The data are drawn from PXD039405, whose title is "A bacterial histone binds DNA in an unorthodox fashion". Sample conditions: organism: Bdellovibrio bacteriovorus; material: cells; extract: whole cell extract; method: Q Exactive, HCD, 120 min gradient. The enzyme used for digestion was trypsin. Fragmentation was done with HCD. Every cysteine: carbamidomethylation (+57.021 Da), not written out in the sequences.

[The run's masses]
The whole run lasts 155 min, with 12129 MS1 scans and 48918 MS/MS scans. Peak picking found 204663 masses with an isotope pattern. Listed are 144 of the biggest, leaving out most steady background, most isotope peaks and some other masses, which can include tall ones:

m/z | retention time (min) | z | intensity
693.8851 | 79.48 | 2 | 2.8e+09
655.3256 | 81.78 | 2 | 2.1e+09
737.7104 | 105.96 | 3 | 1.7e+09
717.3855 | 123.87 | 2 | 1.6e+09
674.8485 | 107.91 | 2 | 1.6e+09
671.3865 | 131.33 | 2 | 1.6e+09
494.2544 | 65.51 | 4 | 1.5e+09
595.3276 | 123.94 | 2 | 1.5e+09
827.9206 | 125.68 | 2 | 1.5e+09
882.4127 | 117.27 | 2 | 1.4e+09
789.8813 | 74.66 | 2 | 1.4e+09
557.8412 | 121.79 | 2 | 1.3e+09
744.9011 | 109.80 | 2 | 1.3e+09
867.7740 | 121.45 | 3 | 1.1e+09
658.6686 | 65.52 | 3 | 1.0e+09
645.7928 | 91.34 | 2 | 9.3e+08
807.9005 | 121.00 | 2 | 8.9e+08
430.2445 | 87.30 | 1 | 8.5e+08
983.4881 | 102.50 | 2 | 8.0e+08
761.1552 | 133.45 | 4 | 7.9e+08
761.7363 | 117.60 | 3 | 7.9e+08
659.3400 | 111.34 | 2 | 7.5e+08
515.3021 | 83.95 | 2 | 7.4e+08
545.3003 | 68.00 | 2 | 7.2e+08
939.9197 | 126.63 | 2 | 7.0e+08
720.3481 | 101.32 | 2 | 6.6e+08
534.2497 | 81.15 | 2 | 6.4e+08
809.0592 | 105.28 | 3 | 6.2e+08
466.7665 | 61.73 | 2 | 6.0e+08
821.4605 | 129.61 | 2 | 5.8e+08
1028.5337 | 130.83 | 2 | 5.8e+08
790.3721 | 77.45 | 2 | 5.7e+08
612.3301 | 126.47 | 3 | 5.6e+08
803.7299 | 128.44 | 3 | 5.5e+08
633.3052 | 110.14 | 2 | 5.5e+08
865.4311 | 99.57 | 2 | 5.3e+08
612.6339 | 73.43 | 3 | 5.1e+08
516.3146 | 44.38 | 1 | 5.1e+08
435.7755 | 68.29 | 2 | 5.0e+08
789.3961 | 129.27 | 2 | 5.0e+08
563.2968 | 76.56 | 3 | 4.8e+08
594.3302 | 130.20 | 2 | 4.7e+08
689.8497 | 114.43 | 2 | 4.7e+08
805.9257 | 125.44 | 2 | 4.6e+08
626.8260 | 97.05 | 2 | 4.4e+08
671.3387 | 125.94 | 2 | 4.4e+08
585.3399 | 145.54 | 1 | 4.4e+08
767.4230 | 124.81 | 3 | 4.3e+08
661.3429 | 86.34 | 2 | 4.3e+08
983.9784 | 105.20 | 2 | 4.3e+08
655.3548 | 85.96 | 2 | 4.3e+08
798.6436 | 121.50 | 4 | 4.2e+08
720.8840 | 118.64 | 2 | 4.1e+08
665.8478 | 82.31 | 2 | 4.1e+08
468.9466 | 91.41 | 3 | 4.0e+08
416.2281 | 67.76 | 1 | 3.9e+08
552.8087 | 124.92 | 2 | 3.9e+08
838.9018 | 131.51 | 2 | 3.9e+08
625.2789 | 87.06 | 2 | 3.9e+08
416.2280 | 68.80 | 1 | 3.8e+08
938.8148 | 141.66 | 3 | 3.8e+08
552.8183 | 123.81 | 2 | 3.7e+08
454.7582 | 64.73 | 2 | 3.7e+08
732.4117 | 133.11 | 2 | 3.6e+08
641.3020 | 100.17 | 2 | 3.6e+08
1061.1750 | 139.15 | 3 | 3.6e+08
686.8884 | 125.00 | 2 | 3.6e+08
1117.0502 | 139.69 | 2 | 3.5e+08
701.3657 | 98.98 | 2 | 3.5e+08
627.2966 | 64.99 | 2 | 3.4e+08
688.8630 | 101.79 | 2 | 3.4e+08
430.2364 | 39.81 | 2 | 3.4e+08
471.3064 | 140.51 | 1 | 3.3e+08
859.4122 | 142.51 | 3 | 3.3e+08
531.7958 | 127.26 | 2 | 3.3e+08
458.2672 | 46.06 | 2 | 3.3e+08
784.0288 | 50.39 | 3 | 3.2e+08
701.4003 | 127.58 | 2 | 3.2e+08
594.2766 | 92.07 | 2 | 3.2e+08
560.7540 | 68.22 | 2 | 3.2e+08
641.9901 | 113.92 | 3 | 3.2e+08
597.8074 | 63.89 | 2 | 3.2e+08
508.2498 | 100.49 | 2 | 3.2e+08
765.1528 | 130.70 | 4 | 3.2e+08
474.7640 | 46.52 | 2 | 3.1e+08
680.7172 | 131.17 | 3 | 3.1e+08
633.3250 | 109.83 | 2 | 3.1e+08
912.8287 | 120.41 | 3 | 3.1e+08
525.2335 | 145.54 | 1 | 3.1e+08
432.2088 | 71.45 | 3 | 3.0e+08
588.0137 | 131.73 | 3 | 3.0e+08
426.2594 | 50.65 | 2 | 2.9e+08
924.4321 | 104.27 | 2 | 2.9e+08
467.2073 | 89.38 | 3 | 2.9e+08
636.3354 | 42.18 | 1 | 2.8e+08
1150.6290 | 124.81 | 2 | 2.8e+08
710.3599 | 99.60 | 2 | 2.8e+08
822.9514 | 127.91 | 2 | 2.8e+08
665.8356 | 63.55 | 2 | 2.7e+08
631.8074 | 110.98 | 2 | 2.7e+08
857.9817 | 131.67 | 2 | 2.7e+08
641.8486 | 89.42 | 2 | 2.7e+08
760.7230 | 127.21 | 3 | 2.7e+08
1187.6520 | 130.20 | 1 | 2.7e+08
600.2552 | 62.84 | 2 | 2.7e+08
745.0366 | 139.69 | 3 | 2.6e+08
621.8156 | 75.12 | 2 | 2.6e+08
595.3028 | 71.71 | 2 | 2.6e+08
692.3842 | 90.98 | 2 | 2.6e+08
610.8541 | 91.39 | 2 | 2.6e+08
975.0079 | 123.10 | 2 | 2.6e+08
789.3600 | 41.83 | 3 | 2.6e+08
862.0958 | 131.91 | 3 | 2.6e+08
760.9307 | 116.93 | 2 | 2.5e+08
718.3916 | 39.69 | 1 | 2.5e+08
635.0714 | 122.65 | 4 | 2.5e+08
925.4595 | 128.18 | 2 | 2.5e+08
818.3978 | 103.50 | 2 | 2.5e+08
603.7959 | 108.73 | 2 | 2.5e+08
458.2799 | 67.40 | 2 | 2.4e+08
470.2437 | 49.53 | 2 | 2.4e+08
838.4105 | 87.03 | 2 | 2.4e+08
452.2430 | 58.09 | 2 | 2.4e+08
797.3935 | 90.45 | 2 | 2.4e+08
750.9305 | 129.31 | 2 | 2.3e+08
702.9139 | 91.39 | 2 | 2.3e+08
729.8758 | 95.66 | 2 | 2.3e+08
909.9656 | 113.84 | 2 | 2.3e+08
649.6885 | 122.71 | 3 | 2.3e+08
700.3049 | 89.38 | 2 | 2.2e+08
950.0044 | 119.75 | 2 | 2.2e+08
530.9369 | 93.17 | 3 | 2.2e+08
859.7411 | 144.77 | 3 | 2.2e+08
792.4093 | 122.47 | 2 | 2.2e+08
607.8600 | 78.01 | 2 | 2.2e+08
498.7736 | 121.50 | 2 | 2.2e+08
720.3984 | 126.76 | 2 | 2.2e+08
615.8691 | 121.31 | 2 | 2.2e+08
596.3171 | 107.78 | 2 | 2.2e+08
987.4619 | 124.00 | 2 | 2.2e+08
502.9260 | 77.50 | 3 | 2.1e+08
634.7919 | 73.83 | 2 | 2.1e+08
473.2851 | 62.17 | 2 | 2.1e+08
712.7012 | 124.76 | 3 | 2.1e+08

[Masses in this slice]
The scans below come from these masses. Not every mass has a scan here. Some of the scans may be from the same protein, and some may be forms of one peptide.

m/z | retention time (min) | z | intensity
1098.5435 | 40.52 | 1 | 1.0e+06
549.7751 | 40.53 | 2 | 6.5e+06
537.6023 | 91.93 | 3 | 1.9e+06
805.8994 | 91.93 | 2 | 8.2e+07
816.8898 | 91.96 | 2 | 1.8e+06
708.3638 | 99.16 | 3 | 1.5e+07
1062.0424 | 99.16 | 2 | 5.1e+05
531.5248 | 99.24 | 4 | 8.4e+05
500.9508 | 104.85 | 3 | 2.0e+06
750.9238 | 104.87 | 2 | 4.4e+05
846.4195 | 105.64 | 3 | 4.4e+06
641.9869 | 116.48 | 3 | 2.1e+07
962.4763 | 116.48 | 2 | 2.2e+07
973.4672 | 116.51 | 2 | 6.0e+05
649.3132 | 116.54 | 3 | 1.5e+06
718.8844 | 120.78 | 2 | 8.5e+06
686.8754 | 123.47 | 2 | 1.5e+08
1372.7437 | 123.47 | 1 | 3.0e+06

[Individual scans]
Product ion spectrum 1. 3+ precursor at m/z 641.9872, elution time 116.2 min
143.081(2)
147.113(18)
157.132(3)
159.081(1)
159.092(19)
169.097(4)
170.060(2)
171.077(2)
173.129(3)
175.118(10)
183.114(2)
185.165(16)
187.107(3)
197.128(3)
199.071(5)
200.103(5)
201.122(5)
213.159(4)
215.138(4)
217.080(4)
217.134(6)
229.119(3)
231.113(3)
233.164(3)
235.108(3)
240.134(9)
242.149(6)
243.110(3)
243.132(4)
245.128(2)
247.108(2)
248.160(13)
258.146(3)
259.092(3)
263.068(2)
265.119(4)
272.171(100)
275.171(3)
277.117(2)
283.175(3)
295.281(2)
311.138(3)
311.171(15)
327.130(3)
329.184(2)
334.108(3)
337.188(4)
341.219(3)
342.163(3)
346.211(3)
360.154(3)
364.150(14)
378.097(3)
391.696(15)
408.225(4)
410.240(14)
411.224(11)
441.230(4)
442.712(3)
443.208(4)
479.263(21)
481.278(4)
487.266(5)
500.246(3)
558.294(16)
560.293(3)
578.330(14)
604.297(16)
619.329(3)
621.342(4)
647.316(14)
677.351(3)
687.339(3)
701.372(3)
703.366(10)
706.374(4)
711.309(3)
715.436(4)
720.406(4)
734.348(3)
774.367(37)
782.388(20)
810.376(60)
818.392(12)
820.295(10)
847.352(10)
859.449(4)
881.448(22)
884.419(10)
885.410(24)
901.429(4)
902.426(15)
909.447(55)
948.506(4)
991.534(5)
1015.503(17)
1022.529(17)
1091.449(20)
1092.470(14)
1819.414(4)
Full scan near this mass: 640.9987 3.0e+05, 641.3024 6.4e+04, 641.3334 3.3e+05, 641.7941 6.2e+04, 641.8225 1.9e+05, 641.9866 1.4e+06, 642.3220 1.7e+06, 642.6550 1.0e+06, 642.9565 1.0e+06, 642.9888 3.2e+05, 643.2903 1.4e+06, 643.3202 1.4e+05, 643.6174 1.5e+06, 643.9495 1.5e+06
Identified fragments:
y1 175.118
y2 272.171
y7 847.352
y9 1091.449
b2 143.081
b3 240.134
b4 311.171
b5 408.225
b6 479.263
b8 621.342
b9 720.406
a4 283.175
int(AAV) 242.149
int(APAP) 337.188
int(PFD) 360.154
int(FDT) 364.150
int(PAAAV) 410.240
Peptide call: AAPAPAAAVIPFDTDEDPR (0.95)
From: Chemotaxis protein (Bd0663, Q6MQ24)
Likely interfering peptide: VDREFYVLQSEFYTK (3+), giving y1 147.113, y2 248.160, y3 411.224, b4 500.246, y4 558.294, b5 647.316, y5 687.339, y6 774.367, b6 810.376, y7 902.426, b7 909.447, y8 1015.503, b8 1022.529

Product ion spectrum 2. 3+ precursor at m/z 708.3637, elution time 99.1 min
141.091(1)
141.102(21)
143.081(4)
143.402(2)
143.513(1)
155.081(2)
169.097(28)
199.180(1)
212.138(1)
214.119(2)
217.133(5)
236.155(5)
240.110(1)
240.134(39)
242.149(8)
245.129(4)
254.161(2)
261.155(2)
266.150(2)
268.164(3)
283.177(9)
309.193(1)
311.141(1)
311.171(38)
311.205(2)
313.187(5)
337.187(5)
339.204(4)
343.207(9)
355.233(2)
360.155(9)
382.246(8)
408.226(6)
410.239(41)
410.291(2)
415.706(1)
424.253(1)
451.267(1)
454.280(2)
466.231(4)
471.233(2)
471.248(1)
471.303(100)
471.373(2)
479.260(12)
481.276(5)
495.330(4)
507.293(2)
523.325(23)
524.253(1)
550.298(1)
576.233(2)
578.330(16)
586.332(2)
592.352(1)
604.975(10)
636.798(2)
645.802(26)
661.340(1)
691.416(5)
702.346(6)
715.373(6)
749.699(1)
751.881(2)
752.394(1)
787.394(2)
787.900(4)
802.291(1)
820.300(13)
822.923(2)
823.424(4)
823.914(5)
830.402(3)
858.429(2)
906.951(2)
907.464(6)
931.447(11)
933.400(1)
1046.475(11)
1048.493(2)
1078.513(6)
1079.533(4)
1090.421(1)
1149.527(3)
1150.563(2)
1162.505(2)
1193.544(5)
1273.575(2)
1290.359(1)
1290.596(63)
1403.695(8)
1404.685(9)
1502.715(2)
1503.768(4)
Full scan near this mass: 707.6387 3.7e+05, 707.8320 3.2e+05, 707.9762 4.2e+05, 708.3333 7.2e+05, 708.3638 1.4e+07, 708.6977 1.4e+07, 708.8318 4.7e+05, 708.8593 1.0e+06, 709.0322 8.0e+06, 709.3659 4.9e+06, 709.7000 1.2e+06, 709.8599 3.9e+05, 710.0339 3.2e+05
Compared with scan 1, this peptide measures about 199.13 Da heavier. Recurring here: scan 1's b2, b3, b4, b5 and b6. Shifted by that mass: that scan's y2 to 471.303 (y4 here), y7 to 1046.475 (y9 here), y9 to 1290.596 (y11 here).
Identified fragments:
y4 471.303
y4++ 236.155
y5 586.332
y6 715.373
y7 830.402
y7++ 415.706
y8 931.447
y8++ 466.231
y9 1046.475
y10 1193.544
y11 1290.596
y11++ 645.802
y12 1403.695
y12++ 702.346
y13++ 751.881
y14++ 787.394
y15++ 822.923
y16++ 858.429
y17++ 906.951
b2 143.081
b3 240.134
b4 311.171
b5 408.226
b6 479.260
b7 550.298
y4-NH3 454.280
y11-NH3 1273.575
y11-H2O++ 636.798
a3 212.138
a4 283.177
a6 451.267
int(AP-CO) 141.102
int(AP) 169.097
int(AAA) 214.119
int(PF-CO) 217.133
int(AAV) 242.149
int(PF) 245.129
int(PR) 254.161
int(PAP) 266.150
int(AAAV) 313.187
int(APAP) 337.187
int(AAVI) 355.233
int(PFD) 360.155
int(PAAAV) 410.239
int(PAAAVI) 523.325
int(PFDTD) 576.233
Peptide call: AAPAPAAAVIPFDTDEDPRAK (0.99)
From: Chemotaxis protein (Bd0663, Q6MQ24)

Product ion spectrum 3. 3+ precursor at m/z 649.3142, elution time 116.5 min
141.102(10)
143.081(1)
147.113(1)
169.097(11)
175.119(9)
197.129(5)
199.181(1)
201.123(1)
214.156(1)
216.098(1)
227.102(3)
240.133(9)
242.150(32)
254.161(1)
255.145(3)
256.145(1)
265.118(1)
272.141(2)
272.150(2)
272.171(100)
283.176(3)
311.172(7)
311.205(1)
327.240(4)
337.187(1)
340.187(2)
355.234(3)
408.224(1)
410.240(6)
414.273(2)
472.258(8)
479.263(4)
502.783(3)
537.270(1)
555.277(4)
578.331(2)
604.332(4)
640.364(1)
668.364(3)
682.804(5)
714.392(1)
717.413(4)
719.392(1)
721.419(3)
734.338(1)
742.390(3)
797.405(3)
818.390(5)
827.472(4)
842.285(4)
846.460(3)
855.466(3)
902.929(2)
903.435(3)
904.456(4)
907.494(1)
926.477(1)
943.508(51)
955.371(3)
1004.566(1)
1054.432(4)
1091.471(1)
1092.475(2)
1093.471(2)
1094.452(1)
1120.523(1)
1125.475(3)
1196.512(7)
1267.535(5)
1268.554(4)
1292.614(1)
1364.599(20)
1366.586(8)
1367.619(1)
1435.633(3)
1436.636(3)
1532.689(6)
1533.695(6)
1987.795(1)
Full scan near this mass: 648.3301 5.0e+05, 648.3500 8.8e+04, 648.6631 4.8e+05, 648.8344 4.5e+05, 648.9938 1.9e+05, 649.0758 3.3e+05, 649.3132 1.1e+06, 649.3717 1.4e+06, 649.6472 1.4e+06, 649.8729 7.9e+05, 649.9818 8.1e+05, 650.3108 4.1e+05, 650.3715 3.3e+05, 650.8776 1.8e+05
Identified fragments: none
Peptide call: not identified

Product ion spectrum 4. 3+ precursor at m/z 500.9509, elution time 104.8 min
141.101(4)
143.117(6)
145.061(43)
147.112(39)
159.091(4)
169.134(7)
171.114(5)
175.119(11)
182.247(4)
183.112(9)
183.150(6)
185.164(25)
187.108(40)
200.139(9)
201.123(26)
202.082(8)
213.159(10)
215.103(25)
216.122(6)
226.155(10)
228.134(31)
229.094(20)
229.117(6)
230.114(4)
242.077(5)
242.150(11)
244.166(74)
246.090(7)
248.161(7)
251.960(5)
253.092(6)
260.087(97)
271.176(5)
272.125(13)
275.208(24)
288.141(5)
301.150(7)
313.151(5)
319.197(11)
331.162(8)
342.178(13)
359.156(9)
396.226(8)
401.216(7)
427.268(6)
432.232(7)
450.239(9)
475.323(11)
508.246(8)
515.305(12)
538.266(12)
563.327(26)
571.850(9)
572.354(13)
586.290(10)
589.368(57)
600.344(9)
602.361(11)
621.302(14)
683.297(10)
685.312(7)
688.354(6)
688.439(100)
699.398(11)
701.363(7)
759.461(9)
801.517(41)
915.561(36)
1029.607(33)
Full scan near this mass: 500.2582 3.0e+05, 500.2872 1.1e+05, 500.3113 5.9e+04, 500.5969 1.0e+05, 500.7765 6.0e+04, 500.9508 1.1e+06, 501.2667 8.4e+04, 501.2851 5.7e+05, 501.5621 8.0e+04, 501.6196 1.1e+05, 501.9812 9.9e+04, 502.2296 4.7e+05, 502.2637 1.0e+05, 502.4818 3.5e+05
Identified fragments:
y1 147.112
y2 275.208
y4 475.323
y5 589.368
y6 688.439
y7 801.517
y8 915.561
y9 1029.607
y9++ 515.305
y10++ 571.850
b2 145.061
b3 260.087
b4 359.156
b6 586.290
y10-NH3++ 563.327
b3-H2O 242.077
b7-NH3 683.297
a4 331.162
int(SI-H2O) 183.112
int(VL-CO) 185.164
int(DV-CO) 187.108
int(LN-CO) 200.139
int(SI) 201.123
int(NS) 202.082
int(VL) 213.159
int(DV) 215.103
int(LN) 228.134
int(NN) 229.094
int(GDV) 272.125
int(VNS) 301.150
int(LNN) 342.178
Peptide call: SGDVLNNIVNSIKK (0.99)
From: Chemotaxis protein (Bd0663, Q6MQ24)

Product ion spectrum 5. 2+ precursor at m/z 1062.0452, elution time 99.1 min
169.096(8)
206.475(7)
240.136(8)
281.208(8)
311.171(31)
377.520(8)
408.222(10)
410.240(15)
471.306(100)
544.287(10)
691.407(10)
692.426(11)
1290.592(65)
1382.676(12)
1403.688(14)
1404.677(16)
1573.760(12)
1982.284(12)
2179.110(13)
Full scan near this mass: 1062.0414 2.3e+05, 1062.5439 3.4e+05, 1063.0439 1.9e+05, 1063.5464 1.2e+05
The same neutral mass as scan 2, in a different charge state and at about the same time. Recurring here: that scan's b3, b4, b5, y4, y11 and y12.
Identified fragments:
y4 471.306
y11 1290.592
y12 1403.688
y14 1573.760
b3 240.136
b4 311.171
b5 408.222
int(AP) 169.096
int(PAAAV) 410.240
Peptide call: AAPAPAAAVIPFDTDEDPRAK (0.90)
From: Chemotaxis protein (Bd0663, Q6MQ24)

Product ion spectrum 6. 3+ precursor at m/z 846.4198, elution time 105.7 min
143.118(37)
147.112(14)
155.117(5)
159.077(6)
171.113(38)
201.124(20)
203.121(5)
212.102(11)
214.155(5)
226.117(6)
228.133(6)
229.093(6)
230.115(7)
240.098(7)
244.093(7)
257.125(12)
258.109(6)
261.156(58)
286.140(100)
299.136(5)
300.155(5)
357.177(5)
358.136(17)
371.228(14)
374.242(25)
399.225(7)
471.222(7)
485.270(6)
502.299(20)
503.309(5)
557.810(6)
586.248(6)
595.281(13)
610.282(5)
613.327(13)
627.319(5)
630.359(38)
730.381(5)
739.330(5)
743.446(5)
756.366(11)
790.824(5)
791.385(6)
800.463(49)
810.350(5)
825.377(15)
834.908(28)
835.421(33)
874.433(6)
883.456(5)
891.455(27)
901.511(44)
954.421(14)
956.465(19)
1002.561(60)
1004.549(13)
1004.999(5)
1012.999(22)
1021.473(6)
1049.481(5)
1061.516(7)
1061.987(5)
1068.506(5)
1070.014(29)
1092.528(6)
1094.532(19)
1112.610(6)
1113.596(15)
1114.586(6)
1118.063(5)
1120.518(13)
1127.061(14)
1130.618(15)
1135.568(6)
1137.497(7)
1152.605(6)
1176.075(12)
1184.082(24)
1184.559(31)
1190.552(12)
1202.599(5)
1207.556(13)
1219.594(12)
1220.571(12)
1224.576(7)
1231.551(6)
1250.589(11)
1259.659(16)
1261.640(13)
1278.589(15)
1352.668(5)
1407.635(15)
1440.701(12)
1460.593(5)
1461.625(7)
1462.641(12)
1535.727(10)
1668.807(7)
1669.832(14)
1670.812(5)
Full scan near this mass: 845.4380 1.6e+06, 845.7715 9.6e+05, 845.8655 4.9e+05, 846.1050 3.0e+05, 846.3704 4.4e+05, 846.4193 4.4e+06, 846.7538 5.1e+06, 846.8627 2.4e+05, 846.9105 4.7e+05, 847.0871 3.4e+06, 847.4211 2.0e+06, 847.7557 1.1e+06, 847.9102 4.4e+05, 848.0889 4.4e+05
Identified fragments: none
Peptide call: no confident match

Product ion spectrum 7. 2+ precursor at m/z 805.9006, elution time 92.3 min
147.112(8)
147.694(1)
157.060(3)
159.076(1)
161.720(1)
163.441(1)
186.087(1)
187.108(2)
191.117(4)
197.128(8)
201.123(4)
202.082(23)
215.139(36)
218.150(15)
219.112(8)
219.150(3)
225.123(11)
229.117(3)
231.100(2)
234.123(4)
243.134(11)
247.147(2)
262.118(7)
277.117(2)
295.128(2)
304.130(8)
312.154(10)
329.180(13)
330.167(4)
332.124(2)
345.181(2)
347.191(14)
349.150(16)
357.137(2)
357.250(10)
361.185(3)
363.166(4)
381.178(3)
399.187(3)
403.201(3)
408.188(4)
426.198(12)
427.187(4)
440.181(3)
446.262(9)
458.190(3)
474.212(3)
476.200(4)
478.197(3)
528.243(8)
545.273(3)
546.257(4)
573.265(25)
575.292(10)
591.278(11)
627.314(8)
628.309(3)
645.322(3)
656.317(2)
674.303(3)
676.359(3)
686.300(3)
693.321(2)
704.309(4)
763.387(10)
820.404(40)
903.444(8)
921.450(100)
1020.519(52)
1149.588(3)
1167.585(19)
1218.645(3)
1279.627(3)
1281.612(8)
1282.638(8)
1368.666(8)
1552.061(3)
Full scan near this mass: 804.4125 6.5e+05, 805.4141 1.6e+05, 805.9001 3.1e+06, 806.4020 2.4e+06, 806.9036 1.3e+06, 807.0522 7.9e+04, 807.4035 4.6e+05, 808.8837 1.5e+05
Identified fragments:
y1 147.112
y2 218.150
y3 347.191
y4 446.262
y6 676.359
y7 763.387
y8 820.404
y9 921.450
y10 1020.519
y11 1167.585
y12 1281.612
y13 1368.666
b2 243.134
b3 330.167
b5 591.278
y2-NH3 201.123
y3-H2O 329.180
y9-H2O 903.444
y11-H2O 1149.588
y11-H2O++ 575.292
b2-H2O 225.123
b3-H2O 312.154
b4-H2O 426.198
b4-NH3 427.187
b5-H2O 573.265
a2 215.139
int(TG) 159.076
int(SN) 202.082
int(EV) 229.117
int(TE) 231.100
int(NF-CO) 234.123
int(NF) 262.118
int(SNF) 349.150
int(NFV) 361.185
Peptide call: ELSNFVTGSTEVEAK (0.99)
From: Chemotaxis protein (Bd0663, Q6MQ24)

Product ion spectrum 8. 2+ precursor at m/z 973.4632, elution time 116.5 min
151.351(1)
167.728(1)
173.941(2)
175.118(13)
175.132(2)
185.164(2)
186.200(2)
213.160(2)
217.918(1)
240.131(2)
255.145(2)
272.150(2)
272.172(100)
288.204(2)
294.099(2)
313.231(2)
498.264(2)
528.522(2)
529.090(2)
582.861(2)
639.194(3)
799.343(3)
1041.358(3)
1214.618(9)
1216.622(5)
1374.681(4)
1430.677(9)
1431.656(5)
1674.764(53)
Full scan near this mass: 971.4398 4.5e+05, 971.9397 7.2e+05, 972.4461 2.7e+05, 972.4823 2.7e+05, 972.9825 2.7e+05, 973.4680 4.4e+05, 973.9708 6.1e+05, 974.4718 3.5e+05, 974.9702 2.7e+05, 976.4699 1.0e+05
Identified fragments: none
Peptide call: none found

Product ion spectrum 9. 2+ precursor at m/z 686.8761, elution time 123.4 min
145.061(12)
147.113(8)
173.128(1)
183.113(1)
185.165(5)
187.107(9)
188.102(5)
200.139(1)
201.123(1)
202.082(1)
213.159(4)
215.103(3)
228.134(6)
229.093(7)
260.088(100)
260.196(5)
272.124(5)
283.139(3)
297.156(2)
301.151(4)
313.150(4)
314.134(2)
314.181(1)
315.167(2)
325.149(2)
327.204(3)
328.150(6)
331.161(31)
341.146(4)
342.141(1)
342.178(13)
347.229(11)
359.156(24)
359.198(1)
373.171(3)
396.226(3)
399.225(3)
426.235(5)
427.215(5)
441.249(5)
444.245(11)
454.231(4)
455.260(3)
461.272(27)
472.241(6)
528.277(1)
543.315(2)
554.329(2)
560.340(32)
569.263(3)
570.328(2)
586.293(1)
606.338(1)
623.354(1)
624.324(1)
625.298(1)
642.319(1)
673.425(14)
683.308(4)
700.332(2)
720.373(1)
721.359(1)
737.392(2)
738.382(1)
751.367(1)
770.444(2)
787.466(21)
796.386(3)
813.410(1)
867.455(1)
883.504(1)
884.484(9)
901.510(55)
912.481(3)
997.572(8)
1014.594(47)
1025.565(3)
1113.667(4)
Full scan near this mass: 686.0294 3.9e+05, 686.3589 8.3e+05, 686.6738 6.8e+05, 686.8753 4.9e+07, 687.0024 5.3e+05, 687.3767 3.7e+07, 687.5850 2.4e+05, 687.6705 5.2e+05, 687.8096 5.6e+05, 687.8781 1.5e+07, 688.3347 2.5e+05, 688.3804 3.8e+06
Compared with scan 4, this peptide measures about 128.09 Da lighter. The peaks in common include scan 4's b2, b3, b4 and y1. Moved by the same mass: that scan's y4 to 347.229 (y3 here), y5 to 461.272 (y4 here), y6 to 560.340 (y5 here), y7 to 673.425 (y6 here), y8 to 787.466 (y7 here).
Identified fragments:
y1 147.113
y2 260.196
y3 347.229
y4 461.272
y5 560.340
y6 673.425
y7 787.466
y8 901.510
y9 1014.594
y10 1113.667
b2 145.061
b3 260.088
b4 359.156
b5 472.241
b7 700.332
b8 813.410
b9 912.481
y4-NH3 444.245
y5-NH3 543.315
y7-NH3 770.444
y8-H2O 883.504
y8-NH3 884.484
y9-NH3 997.572
y11-NH3++ 606.338
b4-H2O 341.146
b5-H2O 454.231
b8-NH3 796.386
a4 331.161
int(SI-CO) 173.128
int(SI-H2O) 183.113
int(VL-CO) 185.165
int(DV-CO) 187.107
int(LN-CO) 200.139
int(SI) 201.123
int(NS) 202.082
int(VL) 213.159
int(DV) 215.103
int(LN) 228.134
int(NN) 229.093
int(GDV) 272.124
int(VNS-H2O) 283.139
int(NSI-H2O) 297.156
int(VNS) 301.151
int(NSI) 315.167
int(VLN) 327.204
int(LNN) 342.178
int(VLNN) 441.249
int(LNNI) 455.260
Peptide call: SGDVLNNIVNSIK (0.99)
From: Chemotaxis protein (Bd0663, Q6MQ24)

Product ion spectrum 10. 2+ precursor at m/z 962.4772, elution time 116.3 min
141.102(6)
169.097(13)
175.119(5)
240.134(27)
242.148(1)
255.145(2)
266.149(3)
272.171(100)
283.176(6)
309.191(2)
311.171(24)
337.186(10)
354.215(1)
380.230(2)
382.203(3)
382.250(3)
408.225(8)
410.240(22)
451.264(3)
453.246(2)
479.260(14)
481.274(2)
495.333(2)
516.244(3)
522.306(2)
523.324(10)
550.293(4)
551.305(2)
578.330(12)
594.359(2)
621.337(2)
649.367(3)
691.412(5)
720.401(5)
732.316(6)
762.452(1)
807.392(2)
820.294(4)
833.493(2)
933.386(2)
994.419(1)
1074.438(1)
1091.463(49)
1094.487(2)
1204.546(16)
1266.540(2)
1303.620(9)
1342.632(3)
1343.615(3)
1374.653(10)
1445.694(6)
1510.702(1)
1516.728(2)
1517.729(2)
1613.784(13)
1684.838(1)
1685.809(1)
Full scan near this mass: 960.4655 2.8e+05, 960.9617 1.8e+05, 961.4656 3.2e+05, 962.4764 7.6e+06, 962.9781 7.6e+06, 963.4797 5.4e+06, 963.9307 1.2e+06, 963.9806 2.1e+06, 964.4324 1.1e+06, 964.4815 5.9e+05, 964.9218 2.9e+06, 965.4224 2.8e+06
Same neutral mass as scan 1, in a different charge state and at about the same time. The peaks in common include scan 1's b4, b5, b6, b8, b9, y1, y2 and y9.
Identified fragments:
y1 175.119
y2 272.171
y4 516.244
y6 732.316
y8 994.419
y9 1091.463
y10 1204.546
y11 1303.620
y12 1374.653
y13 1445.694
y14 1516.728
y15 1613.784
y15++ 807.392
b3 240.134
b4 311.171
b5 408.225
b6 479.260
b7 550.293
b8 621.337
b9 720.401
b10 833.493
y2-NH3 255.145
y9-NH3 1074.438
a4 283.176
a5 380.230
a6 451.264
a7 522.306
int(AP-CO) 141.102
int(AP) 169.097
int(AAV) 242.148
int(PAP) 266.149
int(APAP) 337.186
int(PAAAV) 410.240
int(PAAAVI) 523.324
y14 13C 1517.729
Peptide call: AAPAPAAAVIPFDTDEDPR (0.98)
From: Chemotaxis protein (Bd0663, Q6MQ24)

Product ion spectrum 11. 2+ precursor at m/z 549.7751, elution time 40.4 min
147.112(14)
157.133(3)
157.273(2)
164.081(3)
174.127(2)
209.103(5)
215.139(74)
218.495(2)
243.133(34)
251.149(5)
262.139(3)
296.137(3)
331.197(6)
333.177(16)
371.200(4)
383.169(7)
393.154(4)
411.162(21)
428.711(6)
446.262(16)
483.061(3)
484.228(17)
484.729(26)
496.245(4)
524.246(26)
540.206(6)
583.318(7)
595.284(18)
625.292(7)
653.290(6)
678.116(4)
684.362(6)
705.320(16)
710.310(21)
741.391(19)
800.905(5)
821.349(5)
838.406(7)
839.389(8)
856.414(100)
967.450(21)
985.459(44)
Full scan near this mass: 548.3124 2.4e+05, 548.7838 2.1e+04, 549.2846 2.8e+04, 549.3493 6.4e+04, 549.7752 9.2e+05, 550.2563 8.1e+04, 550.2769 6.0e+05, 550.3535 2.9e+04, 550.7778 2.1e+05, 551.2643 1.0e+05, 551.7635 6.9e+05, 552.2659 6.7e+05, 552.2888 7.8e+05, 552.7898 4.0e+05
Identified fragments:
y1 147.112
y2 262.139
y3 333.177
y4 446.262
y5 583.318
y6 684.362
y7 741.391
y7++ 371.200
y8 856.414
y8++ 428.711
y9 985.459
b2 243.133
b6 653.290
y8-H2O 838.406
y8-NH3 839.389
y9-H2O 967.450
y9-H2O++ 484.228
a2 215.139
a6 625.292
int(HI) 251.149
int(GTH) 296.137
int(N(deam)GTH) 411.162
Peptide call: IEN(deam)GTHIADK (0.99)
From: Chemotaxis protein (Bd0663, Q6MQ24)

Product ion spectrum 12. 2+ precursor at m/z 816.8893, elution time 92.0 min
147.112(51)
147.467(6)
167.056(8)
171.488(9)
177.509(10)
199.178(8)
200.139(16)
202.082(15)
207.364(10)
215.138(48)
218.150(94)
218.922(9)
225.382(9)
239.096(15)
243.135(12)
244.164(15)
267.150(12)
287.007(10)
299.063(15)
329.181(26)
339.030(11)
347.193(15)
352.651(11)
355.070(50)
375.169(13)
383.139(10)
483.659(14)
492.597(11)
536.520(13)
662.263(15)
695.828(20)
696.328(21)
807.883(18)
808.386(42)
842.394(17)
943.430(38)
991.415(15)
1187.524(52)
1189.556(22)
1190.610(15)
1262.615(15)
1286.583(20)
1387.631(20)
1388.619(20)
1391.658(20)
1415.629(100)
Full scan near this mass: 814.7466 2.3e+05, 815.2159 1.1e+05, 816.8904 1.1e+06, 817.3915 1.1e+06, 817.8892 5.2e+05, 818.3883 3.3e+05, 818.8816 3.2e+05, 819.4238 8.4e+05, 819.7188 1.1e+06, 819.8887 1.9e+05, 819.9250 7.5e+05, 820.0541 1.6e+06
Relative to scan 7, the neutral mass is about 21.98 Da heavier. The peaks in common include scan 7's b2, y1, y2 and y3. Moved by the same mass: scan 7's y8 to 842.394, y9 to 943.430, y11 to 1189.556.
Identified fragments:
y1 147.112
y2 218.150
y3 347.193
y8 842.394
y9 943.430
y11 1189.556
y13++ 695.828
b2 243.135
b11 1187.524
b12 1286.583
b13 1415.629
y2-H2O 200.139
y3-H2O 329.181
a2 215.138
a13 1387.631
parent-H2O++ 807.883
parent-NH3++ 808.386
int(SN) 202.082
y13++ 13C 696.328
Peptide call: ELSNFVTGSTEVEAK and a sodium ion in place of a proton (+21.982 Da), position not fixed by the fragments (0.90)
From: Chemotaxis protein (Bd0663, Q6MQ24)

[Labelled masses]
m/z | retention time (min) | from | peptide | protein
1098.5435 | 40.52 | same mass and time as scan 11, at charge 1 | IEN(deam)GTHIADK | Chemotaxis protein (Q6MQ24)
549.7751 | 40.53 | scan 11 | IEN(deam)GTHIADK | Chemotaxis protein (Q6MQ24)
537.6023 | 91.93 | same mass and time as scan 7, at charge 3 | ELSNFVTGSTEVEAK | Chemotaxis protein (Q6MQ24)
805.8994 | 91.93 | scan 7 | ELSNFVTGSTEVEAK | Chemotaxis protein (Q6MQ24)
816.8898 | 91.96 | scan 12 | ELSNFVTGSTEVEAK with a sodium ion in place of a proton (+21.982 Da); the site is not settled | Chemotaxis protein (Q6MQ24)
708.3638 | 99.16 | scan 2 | AAPAPAAAVIPFDTDEDPRAK | Chemotaxis protein (Q6MQ24)
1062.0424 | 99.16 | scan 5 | AAPAPAAAVIPFDTDEDPRAK | Chemotaxis protein (Q6MQ24)
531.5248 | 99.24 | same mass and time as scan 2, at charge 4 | AAPAPAAAVIPFDTDEDPRAK | Chemotaxis protein (Q6MQ24)
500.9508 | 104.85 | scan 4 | SGDVLNNIVNSIKK | Chemotaxis protein (Q6MQ24)
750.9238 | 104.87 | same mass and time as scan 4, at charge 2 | SGDVLNNIVNSIKK | Chemotaxis protein (Q6MQ24)
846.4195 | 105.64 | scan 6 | unassigned | -
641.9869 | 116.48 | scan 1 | AAPAPAAAVIPFDTDEDPR | Chemotaxis protein (Q6MQ24)
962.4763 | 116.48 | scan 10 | AAPAPAAAVIPFDTDEDPR | Chemotaxis protein (Q6MQ24)
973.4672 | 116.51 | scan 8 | unassigned | -
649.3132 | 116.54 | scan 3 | unassigned | -
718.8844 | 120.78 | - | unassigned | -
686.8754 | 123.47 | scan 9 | SGDVLNNIVNSIK | Chemotaxis protein (Q6MQ24)
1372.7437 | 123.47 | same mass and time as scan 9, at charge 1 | SGDVLNNIVNSIK | Chemotaxis protein (Q6MQ24)

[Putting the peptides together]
- Scans 1, 2, 4, 5, 7, 9, 10, 11 and 12: 6 peptides of Chemotaxis protein (Bd0663, Q6MQ24). These scans cover residues 389-412, 475-489 and 522-542 of its 549 residues.